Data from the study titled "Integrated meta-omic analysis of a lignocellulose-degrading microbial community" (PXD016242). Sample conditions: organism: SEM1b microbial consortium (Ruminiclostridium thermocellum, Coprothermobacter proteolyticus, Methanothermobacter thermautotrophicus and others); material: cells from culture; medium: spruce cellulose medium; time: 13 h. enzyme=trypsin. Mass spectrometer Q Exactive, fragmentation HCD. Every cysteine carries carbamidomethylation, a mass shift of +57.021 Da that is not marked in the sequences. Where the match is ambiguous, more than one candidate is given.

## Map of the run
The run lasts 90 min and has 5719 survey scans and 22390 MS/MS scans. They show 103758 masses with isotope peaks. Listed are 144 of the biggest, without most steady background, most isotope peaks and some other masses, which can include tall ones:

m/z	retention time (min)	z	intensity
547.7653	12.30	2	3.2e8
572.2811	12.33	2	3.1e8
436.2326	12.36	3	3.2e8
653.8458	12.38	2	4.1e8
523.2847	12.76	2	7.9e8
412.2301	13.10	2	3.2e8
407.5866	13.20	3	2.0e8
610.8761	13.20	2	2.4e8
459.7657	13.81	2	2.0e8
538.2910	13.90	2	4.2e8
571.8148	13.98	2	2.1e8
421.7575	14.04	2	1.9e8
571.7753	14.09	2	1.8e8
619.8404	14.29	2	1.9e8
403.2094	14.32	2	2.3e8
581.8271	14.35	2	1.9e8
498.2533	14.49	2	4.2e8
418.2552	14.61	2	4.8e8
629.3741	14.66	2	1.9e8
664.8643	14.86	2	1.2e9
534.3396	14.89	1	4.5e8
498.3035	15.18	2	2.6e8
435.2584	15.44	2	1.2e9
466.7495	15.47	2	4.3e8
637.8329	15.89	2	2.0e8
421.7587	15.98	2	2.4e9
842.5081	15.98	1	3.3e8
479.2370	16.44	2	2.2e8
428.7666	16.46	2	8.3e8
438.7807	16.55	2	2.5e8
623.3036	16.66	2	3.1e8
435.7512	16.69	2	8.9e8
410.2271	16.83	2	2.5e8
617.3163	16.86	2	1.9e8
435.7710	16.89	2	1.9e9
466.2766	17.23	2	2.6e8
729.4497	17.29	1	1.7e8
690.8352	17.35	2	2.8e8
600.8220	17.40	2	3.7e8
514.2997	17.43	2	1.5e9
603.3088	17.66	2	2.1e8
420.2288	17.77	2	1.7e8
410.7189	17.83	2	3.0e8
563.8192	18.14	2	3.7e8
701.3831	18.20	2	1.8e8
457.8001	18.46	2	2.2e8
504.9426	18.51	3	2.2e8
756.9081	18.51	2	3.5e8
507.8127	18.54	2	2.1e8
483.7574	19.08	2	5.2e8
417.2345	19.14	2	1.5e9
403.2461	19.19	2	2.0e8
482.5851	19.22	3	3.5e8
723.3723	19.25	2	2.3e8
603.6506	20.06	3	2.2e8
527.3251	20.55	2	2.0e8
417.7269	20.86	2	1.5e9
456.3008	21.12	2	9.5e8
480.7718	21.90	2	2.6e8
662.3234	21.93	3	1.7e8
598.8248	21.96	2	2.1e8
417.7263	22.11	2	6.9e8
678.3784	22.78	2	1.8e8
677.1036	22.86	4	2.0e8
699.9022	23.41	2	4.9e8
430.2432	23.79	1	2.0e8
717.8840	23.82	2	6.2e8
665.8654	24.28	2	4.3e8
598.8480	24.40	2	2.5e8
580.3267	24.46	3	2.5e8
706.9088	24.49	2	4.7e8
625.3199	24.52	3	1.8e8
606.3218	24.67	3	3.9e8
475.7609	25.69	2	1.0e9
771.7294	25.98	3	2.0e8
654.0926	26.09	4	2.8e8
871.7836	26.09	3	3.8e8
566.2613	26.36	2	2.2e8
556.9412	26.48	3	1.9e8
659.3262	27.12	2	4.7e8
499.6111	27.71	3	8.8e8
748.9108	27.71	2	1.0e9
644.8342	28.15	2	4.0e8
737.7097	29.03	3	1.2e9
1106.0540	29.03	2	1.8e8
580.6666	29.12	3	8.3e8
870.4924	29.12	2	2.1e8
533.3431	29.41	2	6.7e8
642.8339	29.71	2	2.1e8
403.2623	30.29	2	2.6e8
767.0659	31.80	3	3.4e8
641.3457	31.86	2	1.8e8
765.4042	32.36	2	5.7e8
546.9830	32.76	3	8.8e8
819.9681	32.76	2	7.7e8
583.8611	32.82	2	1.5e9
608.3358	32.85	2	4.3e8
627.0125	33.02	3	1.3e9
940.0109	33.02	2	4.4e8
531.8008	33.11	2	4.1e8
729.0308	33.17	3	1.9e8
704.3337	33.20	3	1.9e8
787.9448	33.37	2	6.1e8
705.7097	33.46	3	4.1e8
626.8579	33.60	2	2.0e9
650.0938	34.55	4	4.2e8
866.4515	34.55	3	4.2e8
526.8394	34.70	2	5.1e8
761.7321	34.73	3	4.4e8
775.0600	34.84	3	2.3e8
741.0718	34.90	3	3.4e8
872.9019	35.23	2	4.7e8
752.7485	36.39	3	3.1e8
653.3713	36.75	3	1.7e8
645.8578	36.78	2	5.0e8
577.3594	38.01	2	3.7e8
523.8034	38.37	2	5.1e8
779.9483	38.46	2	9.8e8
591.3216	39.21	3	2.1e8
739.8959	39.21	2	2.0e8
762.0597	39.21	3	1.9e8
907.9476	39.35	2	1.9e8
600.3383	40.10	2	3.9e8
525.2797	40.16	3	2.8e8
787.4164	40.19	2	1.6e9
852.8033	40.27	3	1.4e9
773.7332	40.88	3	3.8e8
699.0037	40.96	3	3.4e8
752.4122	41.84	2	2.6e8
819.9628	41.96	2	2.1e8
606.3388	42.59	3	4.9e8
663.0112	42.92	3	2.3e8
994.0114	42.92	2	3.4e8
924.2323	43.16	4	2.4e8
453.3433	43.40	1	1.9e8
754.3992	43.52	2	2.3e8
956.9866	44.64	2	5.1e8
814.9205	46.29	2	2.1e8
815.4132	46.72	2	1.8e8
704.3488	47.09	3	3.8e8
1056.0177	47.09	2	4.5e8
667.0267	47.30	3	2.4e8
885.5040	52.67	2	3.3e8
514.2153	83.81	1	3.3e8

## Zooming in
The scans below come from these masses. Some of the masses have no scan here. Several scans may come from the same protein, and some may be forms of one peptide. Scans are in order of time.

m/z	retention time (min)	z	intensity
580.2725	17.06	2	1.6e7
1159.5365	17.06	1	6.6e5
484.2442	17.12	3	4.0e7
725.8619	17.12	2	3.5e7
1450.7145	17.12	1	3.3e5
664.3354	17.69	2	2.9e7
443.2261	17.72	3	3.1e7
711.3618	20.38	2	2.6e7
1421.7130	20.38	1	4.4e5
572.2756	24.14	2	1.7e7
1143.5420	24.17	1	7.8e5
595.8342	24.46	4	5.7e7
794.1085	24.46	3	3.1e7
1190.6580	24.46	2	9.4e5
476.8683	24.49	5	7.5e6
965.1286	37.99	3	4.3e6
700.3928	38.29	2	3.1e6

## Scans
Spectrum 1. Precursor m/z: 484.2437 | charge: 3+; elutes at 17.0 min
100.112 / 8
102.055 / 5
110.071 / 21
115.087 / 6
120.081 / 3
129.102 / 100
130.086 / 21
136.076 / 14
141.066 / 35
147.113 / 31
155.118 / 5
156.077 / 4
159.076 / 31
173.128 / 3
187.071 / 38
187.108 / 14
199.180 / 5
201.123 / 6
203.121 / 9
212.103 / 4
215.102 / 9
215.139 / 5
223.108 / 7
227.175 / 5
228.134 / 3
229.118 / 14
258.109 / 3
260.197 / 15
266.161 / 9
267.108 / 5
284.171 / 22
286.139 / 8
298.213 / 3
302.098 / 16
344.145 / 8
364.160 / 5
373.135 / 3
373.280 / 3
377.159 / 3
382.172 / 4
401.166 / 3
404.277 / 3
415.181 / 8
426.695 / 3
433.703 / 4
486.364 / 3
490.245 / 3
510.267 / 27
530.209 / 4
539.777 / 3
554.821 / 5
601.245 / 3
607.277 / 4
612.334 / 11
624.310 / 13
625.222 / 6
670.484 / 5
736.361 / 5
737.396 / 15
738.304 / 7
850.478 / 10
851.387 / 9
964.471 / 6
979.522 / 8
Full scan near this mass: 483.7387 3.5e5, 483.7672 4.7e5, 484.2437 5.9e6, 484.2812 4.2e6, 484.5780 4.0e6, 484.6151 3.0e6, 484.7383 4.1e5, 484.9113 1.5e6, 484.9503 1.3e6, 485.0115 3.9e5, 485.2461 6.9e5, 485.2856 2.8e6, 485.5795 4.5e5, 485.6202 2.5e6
Fragment matches: imm E (102.055), imm H (110.071), y(1)-H2O (129.102), y(1)-NH3 (130.086), y(1) (147.113), a(2) (159.076), b(2) (187.071), b(3) (258.109), y(2)-H2O (266.161), y(2) (284.171), internal-ADV (286.139), internal-DAD (302.098), internal-DVE (344.145), internal-PEH (364.160), b(4) (373.135), internal-DADV (401.166), internal-ADVE (415.181), y(4) (510.267), b(6) (601.245), y(5) (624.310), y(6) (737.396), y(7) (850.478), y(8) (979.522)
What it could be:
1. ADADVEILNPEHK: firm

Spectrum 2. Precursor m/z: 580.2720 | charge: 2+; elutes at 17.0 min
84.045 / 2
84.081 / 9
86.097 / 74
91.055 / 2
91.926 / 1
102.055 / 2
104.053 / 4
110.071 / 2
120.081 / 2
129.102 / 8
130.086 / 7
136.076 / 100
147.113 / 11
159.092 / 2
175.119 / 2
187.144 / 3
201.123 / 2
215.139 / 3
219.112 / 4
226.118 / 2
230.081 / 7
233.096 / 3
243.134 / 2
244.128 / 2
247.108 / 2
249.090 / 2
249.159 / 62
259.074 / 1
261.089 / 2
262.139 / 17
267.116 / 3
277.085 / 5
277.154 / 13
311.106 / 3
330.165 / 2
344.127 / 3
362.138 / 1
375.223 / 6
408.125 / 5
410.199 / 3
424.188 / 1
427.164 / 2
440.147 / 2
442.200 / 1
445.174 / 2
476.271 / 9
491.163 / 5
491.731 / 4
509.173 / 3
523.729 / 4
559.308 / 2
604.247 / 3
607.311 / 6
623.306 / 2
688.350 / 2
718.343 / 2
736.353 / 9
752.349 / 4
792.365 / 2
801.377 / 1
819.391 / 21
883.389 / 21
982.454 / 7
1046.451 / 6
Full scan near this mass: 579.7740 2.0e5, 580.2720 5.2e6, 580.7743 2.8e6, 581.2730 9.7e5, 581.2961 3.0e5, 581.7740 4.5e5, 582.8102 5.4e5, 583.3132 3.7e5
Fragment matches: imm E-H2O (84.045), imm K-NH3 (84.081), imm L/I (86.097), imm E (102.055), imm M (104.053), y(1)-H2O (129.102), y(1)-NH3 (130.086), imm Y (136.076), y(1) (147.113), internal-TI-CO (187.144), internal-TI (215.139), internal-MT (233.096), y(2)-H2O (244.128), internal-M[Oxidation]E-CO (249.090), a(2) (249.159), internal-M[Oxidation]E-H2O (259.074), internal-EM (261.089), y(2) (262.139), internal-M[Oxidation]E (277.085), b(2) (277.154), internal-YM[Oxidation] (311.106), internal-TID (330.165), internal-EMT-H2O (344.127), internal-EMT (362.138), y(3) (375.223), internal-M[Oxidation]EM (408.125), y(7)-CH4SO++ (410.199), b(3) (424.188), internal-YM[Oxidation]E (440.147), y(7)++ (442.200), y(4) (476.271), y(8)-CH4SO++ (491.731), internal-M[Oxidation]EMT (509.173), y(8)++ (523.729), y(5) (607.311), y(6)-H2O (718.343), y(6) (736.353), y(7)-CH4SO (819.391), y(7) (883.389), y(8)-CH4SO (982.454), y(8) (1046.451)
What it could be:
1. LYM[Oxidation]EMTIDK: firm

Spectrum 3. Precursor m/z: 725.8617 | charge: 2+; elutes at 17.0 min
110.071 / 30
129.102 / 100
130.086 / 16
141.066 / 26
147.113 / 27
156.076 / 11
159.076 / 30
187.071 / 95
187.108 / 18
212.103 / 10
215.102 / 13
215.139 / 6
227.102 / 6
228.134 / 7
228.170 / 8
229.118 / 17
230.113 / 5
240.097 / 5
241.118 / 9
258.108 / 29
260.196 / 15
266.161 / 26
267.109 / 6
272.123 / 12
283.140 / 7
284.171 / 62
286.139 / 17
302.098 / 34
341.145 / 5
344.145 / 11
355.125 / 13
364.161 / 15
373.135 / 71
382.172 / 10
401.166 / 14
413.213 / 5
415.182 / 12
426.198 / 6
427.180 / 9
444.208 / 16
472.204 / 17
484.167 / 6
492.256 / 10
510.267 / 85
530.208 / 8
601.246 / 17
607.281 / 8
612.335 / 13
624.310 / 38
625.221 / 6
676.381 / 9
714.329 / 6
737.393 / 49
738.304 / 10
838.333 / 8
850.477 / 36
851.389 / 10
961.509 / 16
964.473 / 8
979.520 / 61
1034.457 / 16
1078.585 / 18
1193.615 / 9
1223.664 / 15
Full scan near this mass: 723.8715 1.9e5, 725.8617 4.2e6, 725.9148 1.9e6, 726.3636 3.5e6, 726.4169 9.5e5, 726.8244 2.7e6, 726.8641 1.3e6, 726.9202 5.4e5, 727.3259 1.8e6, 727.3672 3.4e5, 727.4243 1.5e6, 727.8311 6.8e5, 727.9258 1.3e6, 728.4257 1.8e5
The same neutral mass as scan 1, in a different charge state and at about the same time. The peaks in common include that scan's b(6), y(1), y(2), y(4), y(5), y(6), y(7) and y(8).
Fragment matches: imm H (110.071), y(1)-H2O (129.102), y(1)-NH3 (130.086), y(1) (147.113), a(2) (159.076), b(2) (187.071), internal-DV-CO (187.108), internal-NP (212.103), internal-DV (215.102), internal-PE (227.102), internal-LN (228.134), internal-VE (229.118), a(3) (230.113), b(3)-H2O (240.097), b(3) (258.108), y(2)-H2O (266.161), internal-EH (267.109), y(2) (284.171), internal-ADV (286.139), internal-DAD (302.098), internal-NPE (341.145), internal-DVE (344.145), b(4)-H2O (355.125), internal-PEH (364.161), b(4) (373.135), internal-DADV (401.166), y(3) (413.213), internal-ADVE (415.182), a(5) (444.208), b(5) (472.204), y(4)-H2O (492.256), y(4) (510.267), b(6) (601.246), y(5)-NH3 (607.281), y(5) (624.310), b(7) (714.329), y(6) (737.393), y(7) (850.477), y(8)-H2O (961.509), y(8) (979.520), y(9) (1078.585), y(10) (1193.615)
What it could be:
1. ADADVEILNPEHK: firm

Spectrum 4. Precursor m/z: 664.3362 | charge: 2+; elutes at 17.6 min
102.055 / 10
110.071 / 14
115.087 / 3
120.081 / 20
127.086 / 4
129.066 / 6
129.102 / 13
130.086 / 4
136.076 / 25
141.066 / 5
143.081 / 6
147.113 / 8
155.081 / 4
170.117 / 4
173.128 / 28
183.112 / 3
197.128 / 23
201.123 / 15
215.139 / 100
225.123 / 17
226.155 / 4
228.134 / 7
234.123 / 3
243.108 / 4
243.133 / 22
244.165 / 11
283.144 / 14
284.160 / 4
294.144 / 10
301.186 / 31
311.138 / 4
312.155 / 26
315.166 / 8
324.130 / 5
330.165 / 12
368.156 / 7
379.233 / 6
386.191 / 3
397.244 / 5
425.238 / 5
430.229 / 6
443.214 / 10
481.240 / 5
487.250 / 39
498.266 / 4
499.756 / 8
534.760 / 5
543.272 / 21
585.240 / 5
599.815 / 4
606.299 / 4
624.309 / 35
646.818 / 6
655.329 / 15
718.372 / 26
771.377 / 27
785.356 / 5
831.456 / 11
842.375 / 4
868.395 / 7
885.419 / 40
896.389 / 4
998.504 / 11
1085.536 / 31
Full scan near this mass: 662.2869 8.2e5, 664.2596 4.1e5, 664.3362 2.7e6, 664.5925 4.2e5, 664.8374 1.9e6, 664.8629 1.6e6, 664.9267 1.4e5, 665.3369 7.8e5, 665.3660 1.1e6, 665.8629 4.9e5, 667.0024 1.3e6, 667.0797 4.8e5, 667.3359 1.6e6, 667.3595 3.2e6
Fragment matches: a(1) (102.055), imm H (110.071), imm F (120.081), internal-GP-CO (127.086), y(1)-H2O (129.102), y(1)-NH3 (130.086), y(1) (147.113), internal-GP (155.081), internal-LS-CO (173.128), internal-LS-H2O (183.112), internal-LS (201.123), a(2) (215.139), b(2)-H2O (225.123), y(2)-H2O (226.155), internal-LN (228.134), b(2) (243.133), y(2) (244.165), y(3)-NH3 (284.160), y(3) (301.186), b(3)-H2O (312.155), internal-SLN (315.166), internal-HGE (324.130), b(3) (330.165), y(7)++ (386.191), b(4)-H2O (425.238), y(4) (430.229), y(8)++ (443.214), y(5) (487.250), y(9)++ (499.756), y(10)-NH3++ (534.760), y(10)++ (543.272), y(11)++ (599.815), y(6)-H2O (606.299), y(6) (624.309), p-H2O++ (655.329), y(7) (771.377), y(8)-NH3 (868.395), y(8) (885.419), y(9) (998.504), y(10) (1085.536)
What it could be:
1. ELSLNFHGEGPK: firm

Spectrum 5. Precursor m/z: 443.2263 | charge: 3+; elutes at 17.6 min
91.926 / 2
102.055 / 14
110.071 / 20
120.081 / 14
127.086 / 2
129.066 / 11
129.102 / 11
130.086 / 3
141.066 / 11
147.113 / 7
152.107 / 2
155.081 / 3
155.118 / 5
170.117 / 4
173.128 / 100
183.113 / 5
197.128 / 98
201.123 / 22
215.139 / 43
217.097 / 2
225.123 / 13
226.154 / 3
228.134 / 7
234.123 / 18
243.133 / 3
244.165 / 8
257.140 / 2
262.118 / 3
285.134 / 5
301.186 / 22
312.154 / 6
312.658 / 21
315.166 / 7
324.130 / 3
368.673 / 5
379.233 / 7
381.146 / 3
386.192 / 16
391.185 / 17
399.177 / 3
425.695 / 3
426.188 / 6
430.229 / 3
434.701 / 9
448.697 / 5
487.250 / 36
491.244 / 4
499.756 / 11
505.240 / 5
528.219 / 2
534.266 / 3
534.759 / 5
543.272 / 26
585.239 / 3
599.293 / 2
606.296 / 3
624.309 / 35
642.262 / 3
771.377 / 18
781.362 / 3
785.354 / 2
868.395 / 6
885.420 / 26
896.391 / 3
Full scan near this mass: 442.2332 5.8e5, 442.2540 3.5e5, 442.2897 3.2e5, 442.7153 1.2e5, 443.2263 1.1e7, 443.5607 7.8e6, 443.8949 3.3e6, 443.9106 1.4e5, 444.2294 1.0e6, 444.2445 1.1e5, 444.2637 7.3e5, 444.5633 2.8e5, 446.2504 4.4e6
Same neutral mass as scan 4, in a different charge state and at about the same time. Shared peaks include scan 4's y(4), y(5), y(6), y(7), y(7)++, y(8), y(9)++ and y(10)++.
Fragment matches: a(1) (102.055), imm H (110.071), imm F (120.081), internal-GP-CO (127.086), y(1)-H2O (129.102), y(1)-NH3 (130.086), y(1) (147.113), internal-GP (155.081), internal-LS-CO (173.128), internal-LS-H2O (183.113), internal-LS (201.123), a(2) (215.139), b(2)-H2O (225.123), y(2)-H2O (226.154), internal-LN (228.134), internal-NF-CO (234.123), b(2) (243.133), y(2) (244.165), internal-FH-CO (257.140), internal-NF (262.118), internal-FH (285.134), y(3) (301.186), b(3)-H2O (312.154), y(6)++ (312.658), internal-SLN (315.166), internal-HGE (324.130), y(7)++ (386.192), internal-NFH (399.177), y(4) (430.229), y(8)-NH3++ (434.701), y(5) (487.250), y(9)-NH3++ (491.244), y(9)++ (499.756), b(9)-H2O++ (505.240), y(10)-H2O++ (534.266), y(10)-NH3++ (534.759), y(10)++ (543.272), y(6)-H2O (606.296), y(6) (624.309), y(7) (771.377), y(8)-NH3 (868.395), y(8) (885.420)
What it could be:
1. ELSLNFHGEGPK: firm

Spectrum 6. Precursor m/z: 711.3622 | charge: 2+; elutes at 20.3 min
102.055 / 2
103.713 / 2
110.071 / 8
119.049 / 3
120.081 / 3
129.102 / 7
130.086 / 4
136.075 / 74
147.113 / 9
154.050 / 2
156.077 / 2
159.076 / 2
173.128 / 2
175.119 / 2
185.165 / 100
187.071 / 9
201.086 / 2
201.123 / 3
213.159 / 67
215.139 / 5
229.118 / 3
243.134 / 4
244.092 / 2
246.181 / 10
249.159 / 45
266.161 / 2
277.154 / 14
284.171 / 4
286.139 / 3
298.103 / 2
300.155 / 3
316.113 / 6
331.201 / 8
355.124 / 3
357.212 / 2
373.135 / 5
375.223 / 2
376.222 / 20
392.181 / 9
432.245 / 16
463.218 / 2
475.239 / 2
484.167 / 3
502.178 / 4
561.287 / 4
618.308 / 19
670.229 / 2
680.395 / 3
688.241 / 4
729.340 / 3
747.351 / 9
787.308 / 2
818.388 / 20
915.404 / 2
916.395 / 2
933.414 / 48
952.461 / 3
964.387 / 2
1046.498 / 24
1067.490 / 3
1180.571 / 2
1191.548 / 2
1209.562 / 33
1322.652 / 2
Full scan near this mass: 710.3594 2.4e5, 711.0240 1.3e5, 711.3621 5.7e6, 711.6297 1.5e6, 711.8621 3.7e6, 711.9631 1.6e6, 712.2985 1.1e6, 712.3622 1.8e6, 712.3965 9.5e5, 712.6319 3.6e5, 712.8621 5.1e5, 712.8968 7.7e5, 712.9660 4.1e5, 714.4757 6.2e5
Fragment matches: imm E (102.055), y(1)-H2O (129.102), y(1)-NH3 (130.086), imm Y (136.075), y(1) (147.113), internal-DA-CO (159.076), a(2) (185.165), internal-DA (187.071), internal-AE (201.086), internal-ID-CO (201.123), b(2) (213.159), internal-ID (229.118), internal-GEG (244.092), y(2) (246.181), internal-IY-CO (249.159), internal-IY (277.154), internal-GEV (286.139), internal-DAE-H2O (298.103), internal-IDA (300.155), internal-DAE (316.113), y(3)-H2O (357.212), internal-DAEG (373.135), y(3) (375.223), b(3) (376.222), internal-YID (392.181), y(4) (432.245), internal-YIDA (463.218), y(5) (561.287), y(6) (618.308), y(7)-H2O (729.340), y(7) (747.351), y(8) (818.388), y(9)-H2O (915.404), y(9)-NH3 (916.395), y(9) (933.414), y(10) (1046.498), y(11)-H2O (1191.548), y(11) (1209.562), y(12) (1322.652)
What it could be:
1. VIYIDAEGEGEVK: firm

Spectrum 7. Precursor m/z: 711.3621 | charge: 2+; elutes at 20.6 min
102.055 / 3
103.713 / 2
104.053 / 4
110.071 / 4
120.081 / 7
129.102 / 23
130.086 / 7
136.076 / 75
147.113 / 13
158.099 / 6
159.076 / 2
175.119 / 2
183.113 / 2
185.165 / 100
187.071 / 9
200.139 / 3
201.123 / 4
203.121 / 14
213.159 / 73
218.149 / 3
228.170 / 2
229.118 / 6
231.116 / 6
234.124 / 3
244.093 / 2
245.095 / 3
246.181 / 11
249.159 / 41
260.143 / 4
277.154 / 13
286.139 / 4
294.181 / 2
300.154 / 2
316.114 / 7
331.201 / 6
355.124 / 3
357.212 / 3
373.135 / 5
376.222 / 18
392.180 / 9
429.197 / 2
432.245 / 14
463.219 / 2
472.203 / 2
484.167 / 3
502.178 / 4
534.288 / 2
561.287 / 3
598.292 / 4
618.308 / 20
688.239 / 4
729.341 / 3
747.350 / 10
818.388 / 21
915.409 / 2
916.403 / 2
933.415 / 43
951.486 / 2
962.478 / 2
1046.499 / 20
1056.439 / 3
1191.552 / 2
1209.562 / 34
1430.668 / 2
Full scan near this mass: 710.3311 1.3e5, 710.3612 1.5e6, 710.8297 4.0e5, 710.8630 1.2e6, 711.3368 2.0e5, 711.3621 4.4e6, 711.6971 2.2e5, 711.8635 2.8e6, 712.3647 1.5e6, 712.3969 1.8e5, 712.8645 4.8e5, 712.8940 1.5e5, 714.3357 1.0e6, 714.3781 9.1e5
Same precursor as scan 6 and at about the same time. Shared peaks include scan 6's y(4), y(5), y(6), y(7), y(8), y(9), y(10) and y(11).
Fragment matches: imm E (102.055), y(1)-H2O (129.102), y(1)-NH3 (130.086), imm Y (136.076), y(1) (147.113), internal-DA-CO (159.076), a(2) (185.165), internal-DA (187.071), internal-ID-CO (201.123), b(2) (213.159), y(2)-H2O (228.170), internal-ID (229.118), internal-GEG (244.093), y(2) (246.181), internal-IY-CO (249.159), internal-IY (277.154), internal-GEV (286.139), internal-IDA (300.154), internal-DAE (316.114), y(3)-H2O (357.212), internal-DAEG (373.135), b(3) (376.222), internal-YID (392.180), internal-IDAE (429.197), y(4) (432.245), internal-YIDA (463.219), y(5) (561.287), y(6) (618.308), y(7)-H2O (729.341), y(7) (747.350), y(8) (818.388), y(9)-H2O (915.409), y(9) (933.415), y(10) (1046.499), y(11)-H2O (1191.552), y(11) (1209.562)
What it could be:
1. VIYIDAEGEGEVK: firm

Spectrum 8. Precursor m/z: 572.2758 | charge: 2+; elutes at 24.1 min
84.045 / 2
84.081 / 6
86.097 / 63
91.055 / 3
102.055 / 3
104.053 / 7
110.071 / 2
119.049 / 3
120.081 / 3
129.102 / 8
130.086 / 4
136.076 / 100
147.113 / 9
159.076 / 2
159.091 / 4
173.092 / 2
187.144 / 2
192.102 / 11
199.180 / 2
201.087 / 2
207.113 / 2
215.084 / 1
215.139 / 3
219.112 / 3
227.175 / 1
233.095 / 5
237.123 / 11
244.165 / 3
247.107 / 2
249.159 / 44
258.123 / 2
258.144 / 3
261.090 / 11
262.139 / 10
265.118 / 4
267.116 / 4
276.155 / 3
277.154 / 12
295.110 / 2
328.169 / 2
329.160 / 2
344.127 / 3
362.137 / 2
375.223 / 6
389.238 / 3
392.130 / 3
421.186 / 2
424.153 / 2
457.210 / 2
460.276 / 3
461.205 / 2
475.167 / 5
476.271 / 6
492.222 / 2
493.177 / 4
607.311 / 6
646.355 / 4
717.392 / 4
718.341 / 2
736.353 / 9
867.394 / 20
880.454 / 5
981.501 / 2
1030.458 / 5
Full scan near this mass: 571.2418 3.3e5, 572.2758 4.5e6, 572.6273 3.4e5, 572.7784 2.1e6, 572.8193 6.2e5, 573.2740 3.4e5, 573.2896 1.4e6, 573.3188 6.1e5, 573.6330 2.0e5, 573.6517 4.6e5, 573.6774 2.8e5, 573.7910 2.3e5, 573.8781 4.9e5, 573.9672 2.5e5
Compared with scan 2, the neutral mass is about 15.99 Da lighter. Recurring here: scan 2's b(2), y(1), y(2), y(3), y(4), y(5) and y(6). Moved by the same mass: scan 2's y(7) to 867.394, y(8) to 1030.458.
Fragment matches: imm E-H2O (84.045), imm K-NH3 (84.081), imm L/I (86.097), imm E (102.055), imm M (104.053), y(1)-H2O (129.102), y(1)-NH3 (130.086), imm Y (136.076), y(1) (147.113), internal-TI-CO (187.144), internal-MT-H2O (215.084), internal-TI (215.139), internal-MT (233.095), a(2) (249.159), internal-ME (261.090), y(2) (262.139), internal-YM-CO (267.116), b(2) (277.154), internal-YM (295.110), internal-EMT-H2O (344.127), internal-EMT (362.137), y(3) (375.223), internal-MEM (392.130), internal-YME (424.153), internal-MTID (461.205), y(4) (476.271), internal-MEMT (493.177), y(5) (607.311), y(6)-H2O (718.341), y(6) (736.353), y(7) (867.394), y(8) (1030.458)
What it could be:
1. LYMEMTIDK: firm

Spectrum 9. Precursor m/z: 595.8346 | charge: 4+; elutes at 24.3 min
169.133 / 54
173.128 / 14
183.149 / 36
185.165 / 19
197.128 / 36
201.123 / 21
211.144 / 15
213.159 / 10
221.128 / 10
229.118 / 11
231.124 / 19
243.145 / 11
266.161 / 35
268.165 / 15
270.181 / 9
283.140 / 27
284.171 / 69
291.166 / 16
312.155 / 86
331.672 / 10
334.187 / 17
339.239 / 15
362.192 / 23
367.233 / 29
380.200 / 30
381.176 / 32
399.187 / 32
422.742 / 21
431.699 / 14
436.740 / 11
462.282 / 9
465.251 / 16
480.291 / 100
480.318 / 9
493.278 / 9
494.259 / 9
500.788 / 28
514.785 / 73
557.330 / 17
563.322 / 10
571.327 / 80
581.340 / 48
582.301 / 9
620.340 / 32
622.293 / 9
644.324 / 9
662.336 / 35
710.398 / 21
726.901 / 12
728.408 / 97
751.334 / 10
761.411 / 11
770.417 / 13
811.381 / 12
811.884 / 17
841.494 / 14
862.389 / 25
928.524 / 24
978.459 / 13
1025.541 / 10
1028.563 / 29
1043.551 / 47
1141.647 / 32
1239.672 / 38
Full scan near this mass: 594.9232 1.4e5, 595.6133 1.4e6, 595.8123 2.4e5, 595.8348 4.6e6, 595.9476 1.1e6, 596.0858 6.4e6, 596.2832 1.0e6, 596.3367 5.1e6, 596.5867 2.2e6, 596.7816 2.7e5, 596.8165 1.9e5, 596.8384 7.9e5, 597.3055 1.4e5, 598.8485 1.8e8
Fragment matches: internal-PV-CO (169.133), internal-SI-CO (173.128), internal-PI-CO (183.149), internal-VI-CO (185.165), internal-PV (197.128), internal-SI (201.123), internal-PI (211.144), internal-VI (213.159), b(2) (243.145), y(2)-H2O (266.161), internal-PIG (268.165), internal-IGV (270.181), internal-PGQ (283.140), y(2) (284.171), internal-PVD (312.155), b(6)++ (331.672), internal-PVH (334.187), b(3)-H2O (362.192), internal-PIGV (367.233), b(3) (380.200), internal-PVDS (399.187), b(8)++ (436.740), y(4)-H2O (462.282), b(9)++ (465.251), y(4) (480.291), internal-PIGVI (480.318), internal-PGQPI (493.278), b(10)++ (514.785), b(11)++ (571.327), y(5) (581.340), y(11)++ (620.340), b(6)-H2O (644.324), b(6) (662.336), y(6)-H2O (710.398), b(14)++ (726.901), y(6) (728.408), b(15)-H2O++ (761.411), b(15)++ (770.417), y(7) (841.494), y(8) (928.524), y(9)-H2O (1025.541), b(10) (1028.563), y(9) (1043.551), b(11) (1141.647), y(11) (1239.672)
What it could be:
1. NKHPGQPIGVIPVDSIFTPVHK: firm

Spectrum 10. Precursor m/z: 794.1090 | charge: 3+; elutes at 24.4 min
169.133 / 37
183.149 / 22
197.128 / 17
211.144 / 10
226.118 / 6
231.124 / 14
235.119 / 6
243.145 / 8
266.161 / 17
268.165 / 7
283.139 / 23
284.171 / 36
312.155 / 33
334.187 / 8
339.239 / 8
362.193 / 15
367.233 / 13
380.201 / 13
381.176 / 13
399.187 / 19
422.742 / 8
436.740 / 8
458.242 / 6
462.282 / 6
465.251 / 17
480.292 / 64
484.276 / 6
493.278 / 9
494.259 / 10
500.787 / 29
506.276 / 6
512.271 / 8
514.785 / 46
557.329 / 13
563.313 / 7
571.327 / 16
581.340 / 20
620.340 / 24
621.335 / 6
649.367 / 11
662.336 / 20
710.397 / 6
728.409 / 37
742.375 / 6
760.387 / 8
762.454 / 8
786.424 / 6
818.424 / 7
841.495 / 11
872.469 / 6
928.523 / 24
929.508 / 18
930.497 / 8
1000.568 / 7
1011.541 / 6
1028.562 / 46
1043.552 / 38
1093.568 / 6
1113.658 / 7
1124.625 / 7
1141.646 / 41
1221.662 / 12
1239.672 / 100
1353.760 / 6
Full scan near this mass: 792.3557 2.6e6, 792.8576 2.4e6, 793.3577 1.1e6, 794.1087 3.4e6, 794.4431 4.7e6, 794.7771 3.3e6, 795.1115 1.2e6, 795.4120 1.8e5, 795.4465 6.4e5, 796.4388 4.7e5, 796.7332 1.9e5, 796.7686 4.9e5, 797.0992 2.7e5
The same neutral mass as scan 9, at another charge and at about the same time. Shared peaks include that scan's y(4), y(5), y(6), y(7), y(8), y(9), y(11) and y(11)++.
Fragment matches: internal-PV-CO (169.133), internal-PI-CO (183.149), internal-PV (197.128), internal-PI (211.144), b(2)-NH3 (226.118), internal-HP (235.119), b(2) (243.145), y(2)-H2O (266.161), internal-PIG (268.165), internal-PGQ (283.139), y(2) (284.171), internal-PVD (312.155), internal-PVH (334.187), b(3)-H2O (362.193), internal-PIGV (367.233), b(3) (380.201), internal-PVDS (399.187), b(8)++ (436.740), y(4)-H2O (462.282), b(9)++ (465.251), y(4) (480.292), internal-PGQPI (493.278), b(10)-NH3++ (506.276), internal-PVDSI (512.271), b(10)++ (514.785), b(11)++ (571.327), y(5) (581.340), y(11)++ (620.340), b(6) (662.336), y(6)-H2O (710.397), y(6) (728.409), y(7) (841.495), b(8) (872.469), y(8) (928.523), a(10) (1000.568), b(10)-NH3 (1011.541), b(10) (1028.562), y(9) (1043.552), a(11) (1113.658), b(11)-NH3 (1124.625), b(11) (1141.646), b(12)-NH3 (1221.662), y(11) (1239.672)
What it could be:
1. NKHPGQPIGVIPVDSIFTPVHK: firm

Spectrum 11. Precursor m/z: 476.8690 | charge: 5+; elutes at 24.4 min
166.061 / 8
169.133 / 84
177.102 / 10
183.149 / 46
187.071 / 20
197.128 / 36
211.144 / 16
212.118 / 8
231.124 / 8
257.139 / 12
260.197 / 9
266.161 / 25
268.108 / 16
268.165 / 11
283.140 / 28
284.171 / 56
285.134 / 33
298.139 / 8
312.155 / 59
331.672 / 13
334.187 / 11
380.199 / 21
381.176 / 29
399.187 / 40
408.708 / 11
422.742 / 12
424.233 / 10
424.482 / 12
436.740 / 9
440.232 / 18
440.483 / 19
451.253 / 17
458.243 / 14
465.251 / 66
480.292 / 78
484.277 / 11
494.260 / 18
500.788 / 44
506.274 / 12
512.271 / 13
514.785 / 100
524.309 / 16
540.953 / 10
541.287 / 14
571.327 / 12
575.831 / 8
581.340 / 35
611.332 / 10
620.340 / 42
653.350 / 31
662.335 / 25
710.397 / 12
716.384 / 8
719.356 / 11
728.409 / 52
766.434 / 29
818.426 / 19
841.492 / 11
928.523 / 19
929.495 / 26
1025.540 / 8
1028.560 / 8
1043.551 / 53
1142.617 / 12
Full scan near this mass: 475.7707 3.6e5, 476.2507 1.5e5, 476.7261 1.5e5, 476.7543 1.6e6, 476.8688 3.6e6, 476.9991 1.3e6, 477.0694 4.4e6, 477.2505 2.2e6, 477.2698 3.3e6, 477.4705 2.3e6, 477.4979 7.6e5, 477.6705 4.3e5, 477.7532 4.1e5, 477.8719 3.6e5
The same neutral mass as scan 9, in a different charge state and at about the same time. The peaks in common include scan 9's y(2), y(4), y(5), y(6), y(7), y(8), y(9) and y(11)++.
Fragment matches: internal-PV-CO (169.133), internal-PI-CO (183.149), internal-PV (197.128), internal-PI (211.144), y(2)-H2O (266.161), internal-PIG (268.165), internal-PGQ (283.140), y(2) (284.171), internal-PVD (312.155), b(6)++ (331.672), internal-PVH (334.187), internal-PVDS (399.187), b(8)++ (436.740), b(9)++ (465.251), y(4) (480.292), b(10)-NH3++ (506.274), internal-PVDSI (512.271), b(10)++ (514.785), b(11)++ (571.327), y(5) (581.340), y(11)++ (620.340), b(6) (662.335), y(6)-H2O (710.397), y(6) (728.409), y(7) (841.492), y(8) (928.523), b(9) (929.495), y(9)-H2O (1025.540), b(10) (1028.560), y(9) (1043.551), y(10) (1142.617)
What it could be:
1. NKHPGQPIGVIPVDSIFTPVHK: firm

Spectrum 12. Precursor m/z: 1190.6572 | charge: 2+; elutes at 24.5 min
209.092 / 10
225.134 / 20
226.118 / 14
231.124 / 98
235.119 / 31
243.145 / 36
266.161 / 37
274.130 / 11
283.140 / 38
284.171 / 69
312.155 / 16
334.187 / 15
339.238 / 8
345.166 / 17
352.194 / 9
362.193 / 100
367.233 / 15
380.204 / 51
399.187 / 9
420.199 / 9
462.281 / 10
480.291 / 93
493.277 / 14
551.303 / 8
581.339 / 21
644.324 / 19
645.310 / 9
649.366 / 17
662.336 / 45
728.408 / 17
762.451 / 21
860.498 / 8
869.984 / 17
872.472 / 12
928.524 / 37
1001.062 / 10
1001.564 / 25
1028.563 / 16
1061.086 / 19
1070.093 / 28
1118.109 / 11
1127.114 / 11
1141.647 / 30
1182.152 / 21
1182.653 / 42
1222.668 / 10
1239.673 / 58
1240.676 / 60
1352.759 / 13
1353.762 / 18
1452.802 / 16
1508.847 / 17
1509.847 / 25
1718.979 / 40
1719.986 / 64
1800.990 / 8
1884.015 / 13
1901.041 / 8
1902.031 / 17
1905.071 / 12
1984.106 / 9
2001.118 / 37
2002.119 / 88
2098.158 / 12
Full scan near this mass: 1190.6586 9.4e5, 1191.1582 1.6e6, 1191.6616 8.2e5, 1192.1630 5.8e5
Same neutral mass as scan 10, in a different charge state and at about the same time. The peaks in common include that scan's b(10), b(11), y(2), y(4), y(5), y(6), y(8) and y(11).
Fragment matches: b(2)-H2O (225.134), b(2)-NH3 (226.118), internal-HP (235.119), b(2) (243.145), y(2)-H2O (266.161), internal-PGQ (283.140), y(2) (284.171), internal-PVD (312.155), internal-PVH (334.187), b(3)-H2O (362.193), internal-PIGV (367.233), b(3) (380.204), internal-PVDS (399.187), internal-HPGQ (420.199), y(4)-H2O (462.281), y(4) (480.291), internal-PGQPI (493.277), y(5) (581.339), b(6)-H2O (644.324), b(6)-NH3 (645.310), b(6) (662.336), y(6) (728.408), b(8) (872.472), y(8) (928.524), y(19)++ (1001.062), b(10) (1028.563), y(20)-NH3++ (1061.086), b(11) (1141.647), p-NH3++ (1182.152), p-NH3++ M+1 (1182.653), y(11) (1239.673), y(11) M+1 (1240.676), y(12) (1352.759), y(12) M+1 (1353.762), b(14) (1452.802), y(14) (1508.847), y(14) M+1 (1509.847), y(16) (1718.979), y(16) M+1 (1719.986), b(18)-NH3 (1884.015), b(18) (1901.041), b(18) M+1 (1902.031), y(19)-NH3 (1984.106), y(19) (2001.118)
What it could be:
1. NKHPGQPIGVIPVDSIFTPVHK: firm

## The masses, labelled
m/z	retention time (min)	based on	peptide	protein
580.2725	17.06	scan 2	LYM[Oxidation]EMTIDK	rpoA
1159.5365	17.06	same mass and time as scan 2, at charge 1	LYM[Oxidation]EMTIDK	rpoA
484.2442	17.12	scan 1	ADADVEILNPEHK	rpoA
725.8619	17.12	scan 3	ADADVEILNPEHK	rpoA
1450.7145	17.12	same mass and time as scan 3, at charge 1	ADADVEILNPEHK	rpoA
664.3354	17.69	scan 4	ELSLNFHGEGPK	rpoA
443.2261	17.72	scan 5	ELSLNFHGEGPK	rpoA
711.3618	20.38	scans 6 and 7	VIYIDAEGEGEVK	rpoA
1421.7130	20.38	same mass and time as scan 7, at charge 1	VIYIDAEGEGEVK	rpoA
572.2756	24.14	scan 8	LYMEMTIDK	rpoA
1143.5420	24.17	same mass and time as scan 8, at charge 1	LYMEMTIDK	rpoA
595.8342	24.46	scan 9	NKHPGQPIGVIPVDSIFTPVHK	rpoA
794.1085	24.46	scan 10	NKHPGQPIGVIPVDSIFTPVHK	rpoA
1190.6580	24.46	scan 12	NKHPGQPIGVIPVDSIFTPVHK	rpoA
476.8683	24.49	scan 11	NKHPGQPIGVIPVDSIFTPVHK	rpoA
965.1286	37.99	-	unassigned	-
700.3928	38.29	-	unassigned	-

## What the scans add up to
- Scans 1, 2, 3, 4, 5, 6, 7, 8, 9, 10, 11 and 12: 5 peptides of DNA-directed RNA polymerase subunit alpha (rpoA, A3DJK1, Acetivibrio thermocellus). These scans cover residues 84-108, 114-126, 136-144 and 154-175 of its 315 residues.